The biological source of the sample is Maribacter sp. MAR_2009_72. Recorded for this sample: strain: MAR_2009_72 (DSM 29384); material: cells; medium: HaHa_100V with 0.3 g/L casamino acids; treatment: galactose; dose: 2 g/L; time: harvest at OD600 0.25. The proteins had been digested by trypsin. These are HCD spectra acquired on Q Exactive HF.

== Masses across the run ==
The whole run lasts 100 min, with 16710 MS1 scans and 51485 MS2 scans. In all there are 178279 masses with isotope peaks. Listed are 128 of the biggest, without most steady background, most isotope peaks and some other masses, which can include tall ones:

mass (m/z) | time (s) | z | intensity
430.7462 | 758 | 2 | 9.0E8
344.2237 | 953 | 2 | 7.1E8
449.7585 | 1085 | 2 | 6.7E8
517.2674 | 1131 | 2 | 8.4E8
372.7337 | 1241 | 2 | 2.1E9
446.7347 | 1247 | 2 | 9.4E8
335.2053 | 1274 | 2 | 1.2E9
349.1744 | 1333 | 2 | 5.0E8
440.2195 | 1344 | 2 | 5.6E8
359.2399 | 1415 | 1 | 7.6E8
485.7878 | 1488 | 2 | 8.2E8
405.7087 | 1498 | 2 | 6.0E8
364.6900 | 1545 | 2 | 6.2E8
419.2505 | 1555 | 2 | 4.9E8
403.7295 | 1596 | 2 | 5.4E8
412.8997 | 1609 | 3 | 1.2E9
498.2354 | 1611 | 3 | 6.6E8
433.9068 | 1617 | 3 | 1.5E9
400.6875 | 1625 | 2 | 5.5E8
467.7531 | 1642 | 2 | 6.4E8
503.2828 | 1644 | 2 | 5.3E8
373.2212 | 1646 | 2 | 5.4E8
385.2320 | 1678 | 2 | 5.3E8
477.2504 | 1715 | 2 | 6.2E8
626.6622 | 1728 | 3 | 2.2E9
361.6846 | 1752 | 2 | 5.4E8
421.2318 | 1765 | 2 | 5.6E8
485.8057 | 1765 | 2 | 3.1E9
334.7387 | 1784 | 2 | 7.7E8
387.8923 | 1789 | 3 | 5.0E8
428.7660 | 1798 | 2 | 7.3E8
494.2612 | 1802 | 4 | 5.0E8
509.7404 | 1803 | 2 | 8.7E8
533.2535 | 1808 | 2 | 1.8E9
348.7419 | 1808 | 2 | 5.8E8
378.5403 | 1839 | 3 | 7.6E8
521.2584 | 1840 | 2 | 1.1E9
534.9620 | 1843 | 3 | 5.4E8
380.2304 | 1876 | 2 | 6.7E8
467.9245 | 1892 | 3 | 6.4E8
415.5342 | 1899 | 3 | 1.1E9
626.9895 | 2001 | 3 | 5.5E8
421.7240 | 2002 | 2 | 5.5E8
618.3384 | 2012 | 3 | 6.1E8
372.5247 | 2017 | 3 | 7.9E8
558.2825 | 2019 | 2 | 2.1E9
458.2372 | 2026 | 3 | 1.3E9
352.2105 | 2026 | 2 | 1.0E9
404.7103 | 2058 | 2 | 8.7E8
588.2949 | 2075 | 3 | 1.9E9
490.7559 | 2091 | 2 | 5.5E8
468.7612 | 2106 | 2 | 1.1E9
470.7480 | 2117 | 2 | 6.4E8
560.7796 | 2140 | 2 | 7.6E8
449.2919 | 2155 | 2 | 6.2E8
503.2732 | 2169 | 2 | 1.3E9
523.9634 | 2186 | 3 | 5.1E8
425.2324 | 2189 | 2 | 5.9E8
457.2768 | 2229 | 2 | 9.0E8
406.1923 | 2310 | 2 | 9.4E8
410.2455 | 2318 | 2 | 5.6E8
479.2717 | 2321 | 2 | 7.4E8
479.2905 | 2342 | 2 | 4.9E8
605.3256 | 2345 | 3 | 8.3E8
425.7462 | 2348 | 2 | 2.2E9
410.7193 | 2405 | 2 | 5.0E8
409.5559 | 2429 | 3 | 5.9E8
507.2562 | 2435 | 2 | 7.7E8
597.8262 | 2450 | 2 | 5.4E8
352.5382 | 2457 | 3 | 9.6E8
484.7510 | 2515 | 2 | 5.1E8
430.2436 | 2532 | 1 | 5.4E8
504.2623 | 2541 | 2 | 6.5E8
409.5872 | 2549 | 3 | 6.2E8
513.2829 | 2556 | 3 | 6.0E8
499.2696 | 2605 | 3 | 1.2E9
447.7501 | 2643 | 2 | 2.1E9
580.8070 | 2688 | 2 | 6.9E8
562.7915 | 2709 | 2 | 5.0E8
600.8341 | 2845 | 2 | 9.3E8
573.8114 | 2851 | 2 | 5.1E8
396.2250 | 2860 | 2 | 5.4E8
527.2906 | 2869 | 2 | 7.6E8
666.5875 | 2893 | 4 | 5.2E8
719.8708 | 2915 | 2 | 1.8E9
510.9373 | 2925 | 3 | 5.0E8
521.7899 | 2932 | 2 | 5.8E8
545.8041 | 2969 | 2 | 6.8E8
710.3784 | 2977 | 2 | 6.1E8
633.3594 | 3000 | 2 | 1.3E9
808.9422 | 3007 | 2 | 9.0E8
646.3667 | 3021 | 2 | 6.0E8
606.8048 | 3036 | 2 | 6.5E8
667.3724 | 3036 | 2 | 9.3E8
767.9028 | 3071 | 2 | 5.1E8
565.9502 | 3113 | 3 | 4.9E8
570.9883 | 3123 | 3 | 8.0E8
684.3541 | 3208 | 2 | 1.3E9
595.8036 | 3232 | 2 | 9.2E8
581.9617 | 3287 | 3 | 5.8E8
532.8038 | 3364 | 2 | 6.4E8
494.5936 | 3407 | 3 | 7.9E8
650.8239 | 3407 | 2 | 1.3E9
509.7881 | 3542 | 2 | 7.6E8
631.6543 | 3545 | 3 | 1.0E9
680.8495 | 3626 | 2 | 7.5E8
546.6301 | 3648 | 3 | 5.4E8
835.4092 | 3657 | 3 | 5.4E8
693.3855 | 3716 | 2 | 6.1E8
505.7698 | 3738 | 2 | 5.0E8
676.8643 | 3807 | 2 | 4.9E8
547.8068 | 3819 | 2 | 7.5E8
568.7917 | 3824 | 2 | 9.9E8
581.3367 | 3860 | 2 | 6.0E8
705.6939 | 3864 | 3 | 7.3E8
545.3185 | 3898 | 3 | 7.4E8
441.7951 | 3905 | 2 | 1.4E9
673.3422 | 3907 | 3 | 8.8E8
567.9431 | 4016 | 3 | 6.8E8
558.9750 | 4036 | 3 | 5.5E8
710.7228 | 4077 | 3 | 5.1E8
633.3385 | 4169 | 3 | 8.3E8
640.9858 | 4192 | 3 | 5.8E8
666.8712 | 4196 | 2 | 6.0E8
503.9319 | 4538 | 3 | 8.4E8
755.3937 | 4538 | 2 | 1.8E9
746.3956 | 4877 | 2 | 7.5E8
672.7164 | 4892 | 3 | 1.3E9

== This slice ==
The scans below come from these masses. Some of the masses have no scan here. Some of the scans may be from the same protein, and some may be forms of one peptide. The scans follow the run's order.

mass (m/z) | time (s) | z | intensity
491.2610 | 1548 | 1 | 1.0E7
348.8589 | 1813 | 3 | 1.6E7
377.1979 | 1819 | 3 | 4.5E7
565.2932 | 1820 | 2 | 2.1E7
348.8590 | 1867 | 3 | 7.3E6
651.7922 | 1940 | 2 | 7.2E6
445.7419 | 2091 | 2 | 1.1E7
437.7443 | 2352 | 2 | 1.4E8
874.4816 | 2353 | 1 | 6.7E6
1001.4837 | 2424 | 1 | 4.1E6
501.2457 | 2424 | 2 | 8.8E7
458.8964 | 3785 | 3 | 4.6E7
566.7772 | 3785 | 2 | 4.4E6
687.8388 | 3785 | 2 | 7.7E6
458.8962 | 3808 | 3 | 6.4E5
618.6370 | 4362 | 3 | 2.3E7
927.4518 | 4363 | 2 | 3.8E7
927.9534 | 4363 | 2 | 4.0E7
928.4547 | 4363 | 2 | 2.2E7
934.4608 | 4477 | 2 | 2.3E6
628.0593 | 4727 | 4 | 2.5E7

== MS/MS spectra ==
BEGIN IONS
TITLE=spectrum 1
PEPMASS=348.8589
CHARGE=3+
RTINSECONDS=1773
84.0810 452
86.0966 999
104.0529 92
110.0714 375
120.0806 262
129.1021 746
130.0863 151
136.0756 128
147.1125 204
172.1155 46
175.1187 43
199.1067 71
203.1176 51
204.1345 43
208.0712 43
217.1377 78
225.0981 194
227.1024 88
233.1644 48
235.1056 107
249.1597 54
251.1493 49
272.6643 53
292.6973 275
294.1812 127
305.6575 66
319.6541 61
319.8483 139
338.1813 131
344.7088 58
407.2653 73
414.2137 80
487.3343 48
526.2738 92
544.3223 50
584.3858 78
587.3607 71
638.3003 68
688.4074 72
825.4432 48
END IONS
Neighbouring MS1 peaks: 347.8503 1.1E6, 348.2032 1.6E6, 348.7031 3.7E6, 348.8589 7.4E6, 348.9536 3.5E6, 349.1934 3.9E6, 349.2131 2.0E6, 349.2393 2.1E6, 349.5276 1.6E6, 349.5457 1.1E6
Peak labels: y(1) +K (147.1125), y(2) +F (294.1812), y(3) +L (407.2653), y(3)(2+) (204.1345), y(4) +H (544.3223), y(4)(2+) (272.6643), y(7)(3+) +HLY (319.8483), b(2) +SH (225.0981), b(3) +L (338.1813), b(5) +YH (638.3003), b(5)(2+) (319.6541), y(1)-18 (129.1021), y(1)-17 (130.0863), int(HL) (251.1493), int(HLY) (414.2137), imm K-17 (84.0810), imm L/I (86.0966), imm H (110.0714), imm F (120.0806), imm Y (136.0756)
Proposed peptide: SHLYHLFK (prob. 0.99)
Protein: Na(+)-translocating NADH-quinone reductase subunit F (nqrF, A0ABY0U1D3, Maribacter dokdonensis)

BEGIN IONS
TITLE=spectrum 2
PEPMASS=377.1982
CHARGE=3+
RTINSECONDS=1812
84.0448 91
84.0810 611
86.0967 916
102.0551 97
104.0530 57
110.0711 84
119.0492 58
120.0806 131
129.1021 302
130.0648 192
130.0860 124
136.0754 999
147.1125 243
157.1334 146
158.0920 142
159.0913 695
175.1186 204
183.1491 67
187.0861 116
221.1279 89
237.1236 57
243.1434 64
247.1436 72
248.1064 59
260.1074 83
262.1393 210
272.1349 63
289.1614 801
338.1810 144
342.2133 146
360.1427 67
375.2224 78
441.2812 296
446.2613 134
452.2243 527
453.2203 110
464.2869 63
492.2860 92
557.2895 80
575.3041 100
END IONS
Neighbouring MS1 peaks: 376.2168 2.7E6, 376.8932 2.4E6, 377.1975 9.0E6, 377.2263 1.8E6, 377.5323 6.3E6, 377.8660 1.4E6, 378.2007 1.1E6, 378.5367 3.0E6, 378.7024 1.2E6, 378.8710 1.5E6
Peak labels: y(1) +R (175.1186), y(3) +GG (289.1614), y(4) +Y (452.2243), b(4) (492.2860), y(1)-17 (158.0920), y(3)-17 (272.1349), a(4) (464.2869), imm K-17 (84.0810), imm Y (136.0754), imm W (159.0913)
Proposed peptide: KVTYWYGGR (prob. 0.99)
Protein: Na(+)-translocating NADH-quinone reductase subunit F (nqrF, A0ABY0U1D3, Maribacter dokdonensis)

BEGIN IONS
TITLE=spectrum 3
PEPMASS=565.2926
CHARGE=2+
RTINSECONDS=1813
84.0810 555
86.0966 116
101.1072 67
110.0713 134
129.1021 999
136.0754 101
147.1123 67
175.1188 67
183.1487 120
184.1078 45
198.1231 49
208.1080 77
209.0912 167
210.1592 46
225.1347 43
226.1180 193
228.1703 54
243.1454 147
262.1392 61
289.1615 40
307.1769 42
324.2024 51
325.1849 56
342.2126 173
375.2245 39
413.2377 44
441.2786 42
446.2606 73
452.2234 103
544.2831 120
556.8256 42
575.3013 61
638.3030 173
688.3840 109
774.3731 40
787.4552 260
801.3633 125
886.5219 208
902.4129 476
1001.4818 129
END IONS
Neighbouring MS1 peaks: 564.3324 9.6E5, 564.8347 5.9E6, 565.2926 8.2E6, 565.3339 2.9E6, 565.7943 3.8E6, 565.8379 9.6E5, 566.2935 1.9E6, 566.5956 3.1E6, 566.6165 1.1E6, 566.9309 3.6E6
Same neutral mass as scan 2, at another charge and at about the same time. The peaks in common include that scan's y(1), y(3) and y(4).
Peak labels: y(1) +R (175.1188), y(3) +GG (289.1615), y(4) +Y (452.2234), y(5) +W (638.3030), y(6) +Y (801.3633), y(7) +T (902.4129), y(8) +V (1001.4818), b(2) +KV (228.1703), b(2)-18 (210.1592), a(1) (101.1072), imm K-17 (84.0810), imm Y (136.0754)
Proposed peptide: KVTYWYGGR (prob. 0.99)
Protein: Na(+)-translocating NADH-quinone reductase subunit F (nqrF, A0ABY0U1D3, Maribacter dokdonensis)
Likely also present: NKVVIEALDK (2+), giving y(1) (147.1123), b(2) (243.1454), y(2) (262.1392), b(3) (342.2126), y(3) (375.2245), b(4) (441.2786), y(4) (446.2606), y(5) (575.3013), y(6) (688.3840), y(7) (787.4552), y(8) (886.5219)

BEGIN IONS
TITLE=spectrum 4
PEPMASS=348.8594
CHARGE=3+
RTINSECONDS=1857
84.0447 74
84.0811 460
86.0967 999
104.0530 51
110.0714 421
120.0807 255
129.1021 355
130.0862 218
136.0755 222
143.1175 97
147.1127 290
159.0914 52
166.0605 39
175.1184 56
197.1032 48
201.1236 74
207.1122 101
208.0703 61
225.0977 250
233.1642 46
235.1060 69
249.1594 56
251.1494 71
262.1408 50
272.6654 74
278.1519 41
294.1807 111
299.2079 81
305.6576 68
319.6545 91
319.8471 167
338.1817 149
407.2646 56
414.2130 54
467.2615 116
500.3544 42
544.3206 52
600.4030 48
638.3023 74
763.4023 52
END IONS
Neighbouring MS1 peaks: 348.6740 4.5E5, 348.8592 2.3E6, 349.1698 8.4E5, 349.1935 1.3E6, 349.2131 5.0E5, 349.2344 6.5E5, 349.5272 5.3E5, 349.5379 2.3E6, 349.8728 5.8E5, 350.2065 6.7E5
The same precursor as scan 1. Recurring here: scan 1's b(5), b(5)(2+), y(1), y(2), y(3), y(4), y(4)(2+) and y(7)(3+).
Peak labels: y(1) +K (147.1127), y(2) +F (294.1807), y(3) +L (407.2646), y(4) +H (544.3206), y(4)(2+) (272.6654), y(7)(3+) +HLY (319.8471), b(2) +SH (225.0977), b(3) +L (338.1817), b(5) +YH (638.3023), b(5)(2+) (319.6545), y(1)-18 (129.1021), y(1)-17 (130.0862), a(2) (197.1032), int(HL) (251.1494), int(HLY) (414.2130), imm K-17 (84.0811), imm L/I (86.0967), imm H (110.0714), imm F (120.0807), imm Y (136.0755)
Proposed peptide: SHLYHLFK (prob. 0.99)
Protein: Na(+)-translocating NADH-quinone reductase subunit F (nqrF, A0ABY0U1D3, Maribacter dokdonensis)

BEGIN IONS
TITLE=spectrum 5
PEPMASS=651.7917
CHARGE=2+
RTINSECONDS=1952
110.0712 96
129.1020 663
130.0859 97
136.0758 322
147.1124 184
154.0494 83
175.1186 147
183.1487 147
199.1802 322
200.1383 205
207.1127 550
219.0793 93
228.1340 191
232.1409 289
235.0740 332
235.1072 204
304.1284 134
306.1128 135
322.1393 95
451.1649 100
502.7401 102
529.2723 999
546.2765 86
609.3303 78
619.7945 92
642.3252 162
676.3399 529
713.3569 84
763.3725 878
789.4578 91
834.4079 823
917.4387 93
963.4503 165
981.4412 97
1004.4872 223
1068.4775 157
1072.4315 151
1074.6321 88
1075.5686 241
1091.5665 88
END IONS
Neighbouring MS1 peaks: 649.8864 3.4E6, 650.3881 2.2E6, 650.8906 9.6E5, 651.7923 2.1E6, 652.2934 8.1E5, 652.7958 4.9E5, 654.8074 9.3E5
Peak labels: y(1) +R (175.1186), y(2) +G (232.1409), y(5) +PAE (529.2723), y(6) +F (676.3399), y(7) +S (763.3725), y(8) +A (834.4079), y(9) +M(+15.99) (981.4412), y(10) +S (1068.4775), b(2) +AY (235.1072), b(3) +S (322.1393), b(3)-18 (304.1284), b(4)-18 (451.1649), a(2) (207.1127), parent-64(2+) (619.7945), int(M(+15.99)A) (219.0793), int(SM(+15.99)) (235.0740), int(SM(+15.99)A) (306.1128), imm Y (136.0758)
Proposed peptide: AYSM(+15.99)ASFPAEGR (prob. 0.99)
Protein: Na(+)-translocating NADH-quinone reductase subunit F (nqrF, A0ABY0U1D3, Maribacter dokdonensis)

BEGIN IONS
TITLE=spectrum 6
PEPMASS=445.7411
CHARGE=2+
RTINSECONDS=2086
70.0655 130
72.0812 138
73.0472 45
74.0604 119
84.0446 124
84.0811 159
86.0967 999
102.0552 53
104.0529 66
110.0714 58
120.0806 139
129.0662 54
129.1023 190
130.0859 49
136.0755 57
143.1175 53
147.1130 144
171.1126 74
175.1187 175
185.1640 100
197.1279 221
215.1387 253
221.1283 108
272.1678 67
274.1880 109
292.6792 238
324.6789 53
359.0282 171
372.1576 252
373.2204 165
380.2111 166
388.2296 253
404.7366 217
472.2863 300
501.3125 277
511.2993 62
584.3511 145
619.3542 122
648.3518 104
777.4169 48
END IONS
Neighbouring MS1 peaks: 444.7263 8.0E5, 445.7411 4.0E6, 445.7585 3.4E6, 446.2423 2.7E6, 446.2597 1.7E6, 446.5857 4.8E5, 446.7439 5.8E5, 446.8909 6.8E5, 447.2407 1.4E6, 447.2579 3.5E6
Peak labels: y(1) +R (175.1187), y(2) +V (274.1880), y(3) +N (388.2296), y(4) +L (501.3125), y(5) +M(+15.99) (648.3518), y(5)(2+) (324.6789), y(5)-64 (584.3511), y(5)-64(2+) (292.6792), b(3)-18 (372.1576), a(1) (102.0552), a(2) (215.1387), imm V (72.0812), imm E-18 (84.0446), imm L/I (86.0967), imm M (104.0529)
Proposed peptide: EIM(+15.99)LNVR (prob. 0.99)
Protein: Na(+)-translocating NADH-quinone reductase subunit F (nqrF, A0ABY0U1D3, Maribacter dokdonensis)

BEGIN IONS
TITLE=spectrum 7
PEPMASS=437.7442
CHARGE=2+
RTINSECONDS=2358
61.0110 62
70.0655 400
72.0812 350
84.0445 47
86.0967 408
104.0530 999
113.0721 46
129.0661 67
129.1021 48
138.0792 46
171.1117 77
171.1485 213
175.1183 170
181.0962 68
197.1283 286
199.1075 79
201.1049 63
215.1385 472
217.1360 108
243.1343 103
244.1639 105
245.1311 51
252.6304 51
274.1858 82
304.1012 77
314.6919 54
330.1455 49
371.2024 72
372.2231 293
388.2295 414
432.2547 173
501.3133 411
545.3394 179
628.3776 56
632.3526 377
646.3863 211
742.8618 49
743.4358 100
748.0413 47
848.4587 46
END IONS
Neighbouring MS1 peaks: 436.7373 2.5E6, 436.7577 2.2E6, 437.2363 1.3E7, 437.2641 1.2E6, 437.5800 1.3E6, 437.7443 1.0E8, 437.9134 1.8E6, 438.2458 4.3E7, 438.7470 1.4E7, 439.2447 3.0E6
Against scan 6, the neutral mass is about 15.99 Da lighter. Recurring here: that scan's y(1), y(2), y(3) and y(4). Shifted by that mass: scan 6's y(5) to 632.3526.
Peak labels: y(1) +R (175.1183), y(2) +V (274.1858), y(3) +N (388.2295), y(4) +L (501.3133), y(5) +M (632.3526), b(2) +EI (243.1343), y(3)-17 (371.2024), a(2) (215.1385), int(IM-28) (217.1360), int(IM) (245.1311), imm V (72.0812), imm E-18 (84.0445), imm L/I (86.0967), imm M (104.0530)
Proposed peptide: EIMLNVR (prob. 0.98)
Protein: Na(+)-translocating NADH-quinone reductase subunit F (nqrF, A0ABY0U1D3, Maribacter dokdonensis)

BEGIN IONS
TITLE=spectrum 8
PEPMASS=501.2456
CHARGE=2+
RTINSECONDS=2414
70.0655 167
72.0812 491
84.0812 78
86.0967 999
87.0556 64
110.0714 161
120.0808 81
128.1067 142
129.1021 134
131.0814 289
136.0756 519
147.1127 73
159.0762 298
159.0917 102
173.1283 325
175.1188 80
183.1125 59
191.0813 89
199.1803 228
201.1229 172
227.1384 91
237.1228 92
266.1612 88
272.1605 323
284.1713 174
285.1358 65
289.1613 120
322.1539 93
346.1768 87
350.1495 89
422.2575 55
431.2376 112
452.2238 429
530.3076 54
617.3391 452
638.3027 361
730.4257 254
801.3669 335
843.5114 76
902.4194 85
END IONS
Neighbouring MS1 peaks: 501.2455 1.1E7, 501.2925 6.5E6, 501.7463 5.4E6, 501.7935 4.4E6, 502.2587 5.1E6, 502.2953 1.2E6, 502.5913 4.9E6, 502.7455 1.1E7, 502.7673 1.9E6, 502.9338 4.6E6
Against scan 3, the neutral mass is about 128.09 Da lighter. Shared peaks include scan 3's y(1), y(3), y(4), y(5), y(6) and y(7).
Peak labels: y(1) +R (175.1188), y(3) +GG (289.1613), y(4) +Y (452.2238), y(5) +W (638.3027), y(6) +Y (801.3669), y(7) +T (902.4194), b(2) +VT (201.1229), b(2)-18 (183.1125), b(3)-18 (346.1768), a(2) (173.1283), imm V (72.0812), imm Y (136.0756), imm W (159.0917)
Proposed peptide: VTYWYGGR (prob. 0.99)
Protein: Na(+)-translocating NADH-quinone reductase subunit F (nqrF, A0ABY0U1D3, Maribacter dokdonensis)

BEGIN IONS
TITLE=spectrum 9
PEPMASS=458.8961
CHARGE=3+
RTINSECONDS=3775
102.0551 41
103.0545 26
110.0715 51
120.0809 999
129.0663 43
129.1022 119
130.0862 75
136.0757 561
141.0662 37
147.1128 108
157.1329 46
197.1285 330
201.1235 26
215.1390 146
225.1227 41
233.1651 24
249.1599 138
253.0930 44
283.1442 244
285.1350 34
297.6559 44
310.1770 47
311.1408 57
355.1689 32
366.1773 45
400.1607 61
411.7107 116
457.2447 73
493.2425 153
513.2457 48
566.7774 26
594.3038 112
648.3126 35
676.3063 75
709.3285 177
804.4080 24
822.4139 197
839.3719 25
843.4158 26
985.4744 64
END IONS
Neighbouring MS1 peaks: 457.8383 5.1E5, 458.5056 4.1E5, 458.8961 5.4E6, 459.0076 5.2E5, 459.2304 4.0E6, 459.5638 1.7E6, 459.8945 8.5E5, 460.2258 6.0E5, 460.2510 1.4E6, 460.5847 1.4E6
Peak labels: y(1) +K (147.1128), y(2) +Y (310.1770), y(3) +F (457.2447), y(4) +H (594.3038), y(4)(2+) (297.6559), y(5) +D (709.3285), y(5)(2+) (355.1689), y(6) +L (822.4139), y(6)(2+) (411.7107), y(7) +Y (985.4744), y(7)(2+) (493.2425), y(8)(2+) +F (566.7774), y(1)-18 (129.1022), y(1)-17 (130.0862), y(6)-18 (804.4080), b(2)-18 (225.1227), a(1) (102.0551), a(2) (215.1390), int(DH) (253.0930), int(FY-28) (283.1442), int(HF) (285.1350), int(FY) (311.1408), int(LDH) (366.1773), int(DHF) (400.1607), int(LDHF) (513.2457), imm H (110.0715), imm F (120.0809), imm Y (136.0757)
Proposed peptide: ELFYLDHFYK (prob. 0.99)
Protein: Na(+)-translocating NADH-quinone reductase subunit F (nqrF, A0ABY0U1D3, Maribacter dokdonensis)

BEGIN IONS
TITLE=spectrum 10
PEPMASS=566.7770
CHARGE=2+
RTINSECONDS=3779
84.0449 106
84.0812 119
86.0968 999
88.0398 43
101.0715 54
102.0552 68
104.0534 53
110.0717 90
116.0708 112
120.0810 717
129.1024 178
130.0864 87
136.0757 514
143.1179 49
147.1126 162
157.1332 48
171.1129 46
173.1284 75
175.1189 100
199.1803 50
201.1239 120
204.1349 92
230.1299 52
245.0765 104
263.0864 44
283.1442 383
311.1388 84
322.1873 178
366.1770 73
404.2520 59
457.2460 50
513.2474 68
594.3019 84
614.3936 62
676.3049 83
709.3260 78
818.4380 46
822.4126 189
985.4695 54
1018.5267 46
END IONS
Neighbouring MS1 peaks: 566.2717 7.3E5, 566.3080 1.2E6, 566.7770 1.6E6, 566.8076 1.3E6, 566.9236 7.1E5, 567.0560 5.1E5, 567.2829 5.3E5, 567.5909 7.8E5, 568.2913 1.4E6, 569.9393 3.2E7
Relative to scan 9, the neutral mass is about 242.13 Da lighter. The two peak together, so the shorter may have broken off the longer in the ion source. Recurring here: scan 9's y(1), y(3), y(4), y(5), y(6) and y(7).
Peak labels: y(1) +K (147.1126), y(3) +FY (457.2460), y(4) +H (594.3019), y(5) +D (709.3260), y(6) +L (822.4126), y(7) +Y (985.4695), b(2) +FY (311.1388), b(5) +LDH (676.3049), y(1)-18 (129.1024), y(1)-17 (130.0864), a(2) (283.1442), int(LDH) (366.1770), int(LDHF) (513.2474), imm K-17 (84.0812), imm L/I (86.0968), imm D (88.0398), imm H (110.0717), imm F (120.0810), imm Y (136.0757)
Proposed peptide: FYLDHFYK (prob. 0.99)
Protein: Na(+)-translocating NADH-quinone reductase subunit F (nqrF, A0ABY0U1D3, Maribacter dokdonensis)

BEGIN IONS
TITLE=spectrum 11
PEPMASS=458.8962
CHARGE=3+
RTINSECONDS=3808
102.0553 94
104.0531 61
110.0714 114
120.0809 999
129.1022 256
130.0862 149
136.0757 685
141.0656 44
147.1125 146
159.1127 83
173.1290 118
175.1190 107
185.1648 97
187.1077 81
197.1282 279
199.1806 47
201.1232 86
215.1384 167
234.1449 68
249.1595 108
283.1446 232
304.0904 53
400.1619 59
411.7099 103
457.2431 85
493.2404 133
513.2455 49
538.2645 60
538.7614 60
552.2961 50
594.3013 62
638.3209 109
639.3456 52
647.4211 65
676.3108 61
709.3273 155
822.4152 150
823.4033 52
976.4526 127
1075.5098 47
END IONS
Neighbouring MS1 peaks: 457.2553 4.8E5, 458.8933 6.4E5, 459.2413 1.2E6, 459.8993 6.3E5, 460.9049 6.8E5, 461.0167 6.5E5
The same precursor as scan 9. The peaks in common include that scan's y(1), y(3), y(4), y(5), y(6), y(6)(2+) and y(7)(2+).
Peak labels: y(1) +K (147.1125), y(3) +FY (457.2431), y(4) +H (594.3013), y(5) +D (709.3273), y(6) +L (822.4152), y(6)(2+) (411.7099), y(7)(2+) +Y (493.2404), y(1)-18 (129.1022), y(1)-17 (130.0862), a(1) (102.0553), a(2) (215.1384), int(DHF) (400.1619), int(LDHF) (513.2455), imm H (110.0714), imm F (120.0809), imm Y (136.0757)
Proposed peptide: ELFYLDHFYK (prob. 0.99)
Protein: Na(+)-translocating NADH-quinone reductase subunit F (nqrF, A0ABY0U1D3, Maribacter dokdonensis)

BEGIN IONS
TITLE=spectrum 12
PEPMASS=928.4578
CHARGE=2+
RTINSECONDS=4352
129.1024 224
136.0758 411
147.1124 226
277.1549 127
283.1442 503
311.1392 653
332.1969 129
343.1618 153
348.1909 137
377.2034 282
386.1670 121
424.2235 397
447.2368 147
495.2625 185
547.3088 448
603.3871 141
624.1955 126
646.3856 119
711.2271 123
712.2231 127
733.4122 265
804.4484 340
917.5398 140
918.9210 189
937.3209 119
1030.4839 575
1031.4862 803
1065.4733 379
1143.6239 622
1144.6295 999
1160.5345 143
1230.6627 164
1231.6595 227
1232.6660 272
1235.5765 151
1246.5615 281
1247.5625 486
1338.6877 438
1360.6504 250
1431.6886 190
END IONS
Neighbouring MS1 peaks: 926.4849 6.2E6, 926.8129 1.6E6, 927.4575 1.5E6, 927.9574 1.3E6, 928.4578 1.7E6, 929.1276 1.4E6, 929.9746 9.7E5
Peak labels: y(1) +K (147.1124), y(3) +NW (447.2368), y(8) (1030.4839), y(10) +SE (1246.5615), b(2) +FY (311.1392), b(3) +L (424.2235), b(4) +A (495.2625), y(1)-18 (129.1024), a(2) (283.1442), int(YLA) (348.1909), imm Y (136.0758), y(8) M+1 (1031.4862), y(10) M+1 (1247.5625)
Proposed peptide: FYLALSEPLEEDNWK selected as M+2 (prob. 0.99)
Protein: Na(+)-translocating NADH-quinone reductase subunit F (nqrF, A0ABY0U1D3, Maribacter dokdonensis)

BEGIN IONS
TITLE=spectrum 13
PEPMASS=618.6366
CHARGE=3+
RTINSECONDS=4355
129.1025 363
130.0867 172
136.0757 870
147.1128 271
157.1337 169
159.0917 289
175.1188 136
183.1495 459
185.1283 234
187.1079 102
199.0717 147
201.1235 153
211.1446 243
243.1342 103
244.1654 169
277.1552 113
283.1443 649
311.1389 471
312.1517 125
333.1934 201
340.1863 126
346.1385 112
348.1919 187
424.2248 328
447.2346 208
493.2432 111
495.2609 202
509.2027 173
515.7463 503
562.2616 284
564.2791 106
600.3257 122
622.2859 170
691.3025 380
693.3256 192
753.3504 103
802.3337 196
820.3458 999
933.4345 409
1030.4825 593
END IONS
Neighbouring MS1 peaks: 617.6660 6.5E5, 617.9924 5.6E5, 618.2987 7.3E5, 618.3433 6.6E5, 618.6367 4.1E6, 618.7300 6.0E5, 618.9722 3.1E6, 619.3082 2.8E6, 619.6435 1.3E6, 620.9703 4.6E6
Peak labels: y(1) +K (147.1128), y(2) +W (333.1934), y(3) +N (447.2346), y(4) +D (562.2616), y(5) +E (691.3025), y(6) +E (820.3458), y(7) +L (933.4345), y(8) +P (1030.4825), y(8)(2+) (515.7463), b(2) +FY (311.1389), b(3) +L (424.2248), b(4) +A (495.2609), y(1)-18 (129.1025), y(1)-17 (130.0867), y(6)-18 (802.3337), a(2) (283.1443), int(LA-28) (157.1337), int(PL-28) (183.1495), int(LA) (185.1283), int(LS) (201.1235), int(PL) (211.1446), int(LE) (243.1342), int(YL) (277.1552), int(EPL) (340.1863), int(YLA) (348.1919), imm Y (136.0757), imm W (159.0917)
Proposed peptide: FYLALSEPLEEDNWK (prob. 0.99)
Protein: Na(+)-translocating NADH-quinone reductase subunit F (nqrF, A0ABY0U1D3, Maribacter dokdonensis)

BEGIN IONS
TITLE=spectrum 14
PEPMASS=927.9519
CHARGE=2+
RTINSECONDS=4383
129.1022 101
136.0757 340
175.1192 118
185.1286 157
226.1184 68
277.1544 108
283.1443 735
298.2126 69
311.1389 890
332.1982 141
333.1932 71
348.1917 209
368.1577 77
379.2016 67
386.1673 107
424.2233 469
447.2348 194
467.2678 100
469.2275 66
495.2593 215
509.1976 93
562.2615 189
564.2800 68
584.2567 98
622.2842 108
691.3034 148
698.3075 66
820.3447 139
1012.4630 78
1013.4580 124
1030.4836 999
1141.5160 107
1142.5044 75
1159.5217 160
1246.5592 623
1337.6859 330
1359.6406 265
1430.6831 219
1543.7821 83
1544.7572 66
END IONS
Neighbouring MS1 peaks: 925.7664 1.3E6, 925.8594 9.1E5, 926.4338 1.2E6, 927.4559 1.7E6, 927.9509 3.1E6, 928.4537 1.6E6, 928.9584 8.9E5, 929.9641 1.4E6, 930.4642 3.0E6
Peak labels: y(2) +WK (333.1932), y(3) +N (447.2348), y(4) +D (562.2615), y(5) +E (691.3034), y(6) +E (820.3447), y(8) +PL (1030.4836), y(9) +E (1159.5217), y(10) +S (1246.5592), y(11) +L (1359.6406), y(12) +A (1430.6831), b(2) +FY (311.1389), b(3) +L (424.2233), b(4) +A (495.2593), y(1)-18 (129.1022), y(8)-17 (1013.4580), y(9)-18 (1141.5160), y(9)-17 (1142.5044), a(2) (283.1443), a(4) (467.2678), int(LA) (185.1286), int(YL) (277.1544), int(LAL) (298.2126), int(YLA) (348.1917), int(EPLE) (469.2275), int(PLEED) (584.2567), imm Y (136.0757)
Proposed peptide: FYLALSEPLEEDNWK selected as M+1 (prob. 0.99)
Protein: Na(+)-translocating NADH-quinone reductase subunit F (nqrF, A0ABY0U1D3, Maribacter dokdonensis)

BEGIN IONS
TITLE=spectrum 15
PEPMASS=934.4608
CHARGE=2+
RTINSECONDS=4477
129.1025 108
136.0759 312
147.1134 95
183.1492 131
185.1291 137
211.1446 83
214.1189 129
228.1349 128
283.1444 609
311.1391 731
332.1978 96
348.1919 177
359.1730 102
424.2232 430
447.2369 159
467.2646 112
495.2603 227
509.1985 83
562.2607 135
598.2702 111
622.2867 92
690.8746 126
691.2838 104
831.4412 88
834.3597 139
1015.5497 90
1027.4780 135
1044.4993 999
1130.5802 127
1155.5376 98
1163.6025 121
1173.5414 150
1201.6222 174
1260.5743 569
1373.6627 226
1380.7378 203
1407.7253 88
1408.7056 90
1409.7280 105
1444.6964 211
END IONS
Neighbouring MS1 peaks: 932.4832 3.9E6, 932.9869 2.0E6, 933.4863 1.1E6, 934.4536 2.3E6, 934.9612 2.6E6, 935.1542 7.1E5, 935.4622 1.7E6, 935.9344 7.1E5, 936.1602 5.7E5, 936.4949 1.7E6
Peak labels: y(1) +K (147.1134), y(3) +NW (447.2369), y(4) +D (562.2607), y(6) +EE(+14.02) (834.3597), y(8) +PL (1044.4993), y(9) +E (1173.5414), y(10) +S (1260.5743), y(11) +L (1373.6627), y(12) +A (1444.6964), b(2) +FY (311.1391), b(3) +L (424.2232), b(4) +A (495.2603), b(10) (1163.6025), y(1)-18 (129.1025), y(8)-17 (1027.4780), y(9)-18 (1155.5376), a(2) (283.1444), a(4) (467.2646), int(PL-28) (183.1492), int(LA) (185.1291), int(PL) (211.1446), int(YLA) (348.1919), int(PLEE(+14.02)D) (598.2702), imm Y (136.0759)
Proposed peptide: FYLALSEPLEE(+14.02)DNWK (prob. 0.45) or FYLALSEPLE(+14.02)EDNWK (prob. 0.40)
The site of the modification is ambiguous.
Protein: Na(+)-translocating NADH-quinone reductase subunit F (nqrF, A0ABY0U1D3, Maribacter dokdonensis)

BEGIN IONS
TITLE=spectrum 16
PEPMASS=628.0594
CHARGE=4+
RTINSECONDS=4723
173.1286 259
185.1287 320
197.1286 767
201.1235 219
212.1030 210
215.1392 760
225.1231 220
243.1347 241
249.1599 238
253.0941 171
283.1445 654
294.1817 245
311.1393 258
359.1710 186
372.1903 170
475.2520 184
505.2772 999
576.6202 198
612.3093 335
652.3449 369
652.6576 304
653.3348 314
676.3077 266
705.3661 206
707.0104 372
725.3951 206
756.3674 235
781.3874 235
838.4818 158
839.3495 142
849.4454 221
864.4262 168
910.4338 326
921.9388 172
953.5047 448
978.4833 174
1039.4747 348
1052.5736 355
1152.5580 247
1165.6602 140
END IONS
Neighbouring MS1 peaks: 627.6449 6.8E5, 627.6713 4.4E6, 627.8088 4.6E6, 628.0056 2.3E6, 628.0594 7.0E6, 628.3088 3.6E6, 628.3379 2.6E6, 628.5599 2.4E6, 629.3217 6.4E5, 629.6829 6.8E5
Peak labels: y(2) +FK (294.1817), y(4) +PN (505.2772), y(5) +F (652.3449), y(7) +EE (910.4338), y(8) +E (1039.4747), y(9) +L (1152.5580), y(14)(2+) (921.9388), y(15)(2+) +L (978.4833), y(15)(3+) (652.6576), y(16)(3+) +Y (707.0104), b(2) +EL (243.1347), b(13)(2+) (864.4262), b(13)(3+) (576.6202), b(2)-18 (225.1231), b(3)-18 (372.1903), a(2) (215.1392), int(PN) (212.1030), int(DH) (253.0941), int(FY-28) (283.1445), int(FY) (311.1393), int(FPN) (359.1710)
Proposed peptide: ELFYLDHFYKLEEEFPNFK selected as M+1 (prob. 0.99)
Protein: Na(+)-translocating NADH-quinone reductase subunit F (nqrF, A0ABY0U1D3, Maribacter dokdonensis)

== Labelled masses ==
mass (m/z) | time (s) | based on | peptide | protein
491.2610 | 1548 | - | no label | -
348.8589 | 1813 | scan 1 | SHLYHLFK | nqrF
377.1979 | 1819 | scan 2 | KVTYWYGGR | nqrF
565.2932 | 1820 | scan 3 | KVTYWYGGR | nqrF
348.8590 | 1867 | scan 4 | SHLYHLFK | nqrF
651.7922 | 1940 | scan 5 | AYSM(+15.99)ASFPAEGR | nqrF
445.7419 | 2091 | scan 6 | EIM(+15.99)LNVR | nqrF
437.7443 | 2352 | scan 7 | EIMLNVR | nqrF
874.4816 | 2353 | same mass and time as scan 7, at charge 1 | EIMLNVR | nqrF
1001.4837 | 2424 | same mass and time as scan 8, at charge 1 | VTYWYGGR | nqrF
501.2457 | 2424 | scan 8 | VTYWYGGR | nqrF
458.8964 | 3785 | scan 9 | ELFYLDHFYK | nqrF
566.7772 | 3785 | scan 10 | FYLDHFYK | nqrF
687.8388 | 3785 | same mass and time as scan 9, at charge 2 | ELFYLDHFYK | nqrF
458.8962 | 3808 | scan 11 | ELFYLDHFYK | nqrF
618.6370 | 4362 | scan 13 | FYLALSEPLEEDNWK | nqrF
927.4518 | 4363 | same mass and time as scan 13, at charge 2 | FYLALSEPLEEDNWK | nqrF
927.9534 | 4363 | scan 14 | FYLALSEPLEEDNWK selected as M+1 | nqrF
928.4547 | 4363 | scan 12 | FYLALSEPLEEDNWK selected as M+2 | nqrF
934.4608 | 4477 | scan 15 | FYLALSEPLEE(+14.02)DNWK (site uncertain) | nqrF
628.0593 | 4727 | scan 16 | ELFYLDHFYKLEEEFPNFK selected as M+1 | nqrF

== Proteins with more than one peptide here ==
- Scans 1, 2, 3, 4, 5, 6, 7, 8, 9, 10, 11, 12, 13, 14, 15 and 16: 9 peptides of Na(+)-translocating NADH-quinone reductase subunit F (nqrF, A0ABY0U1D3, Maribacter dokdonensis). These scans cover residues 223-241, 307-314, 321-329 and 333-366 of its 435 residues.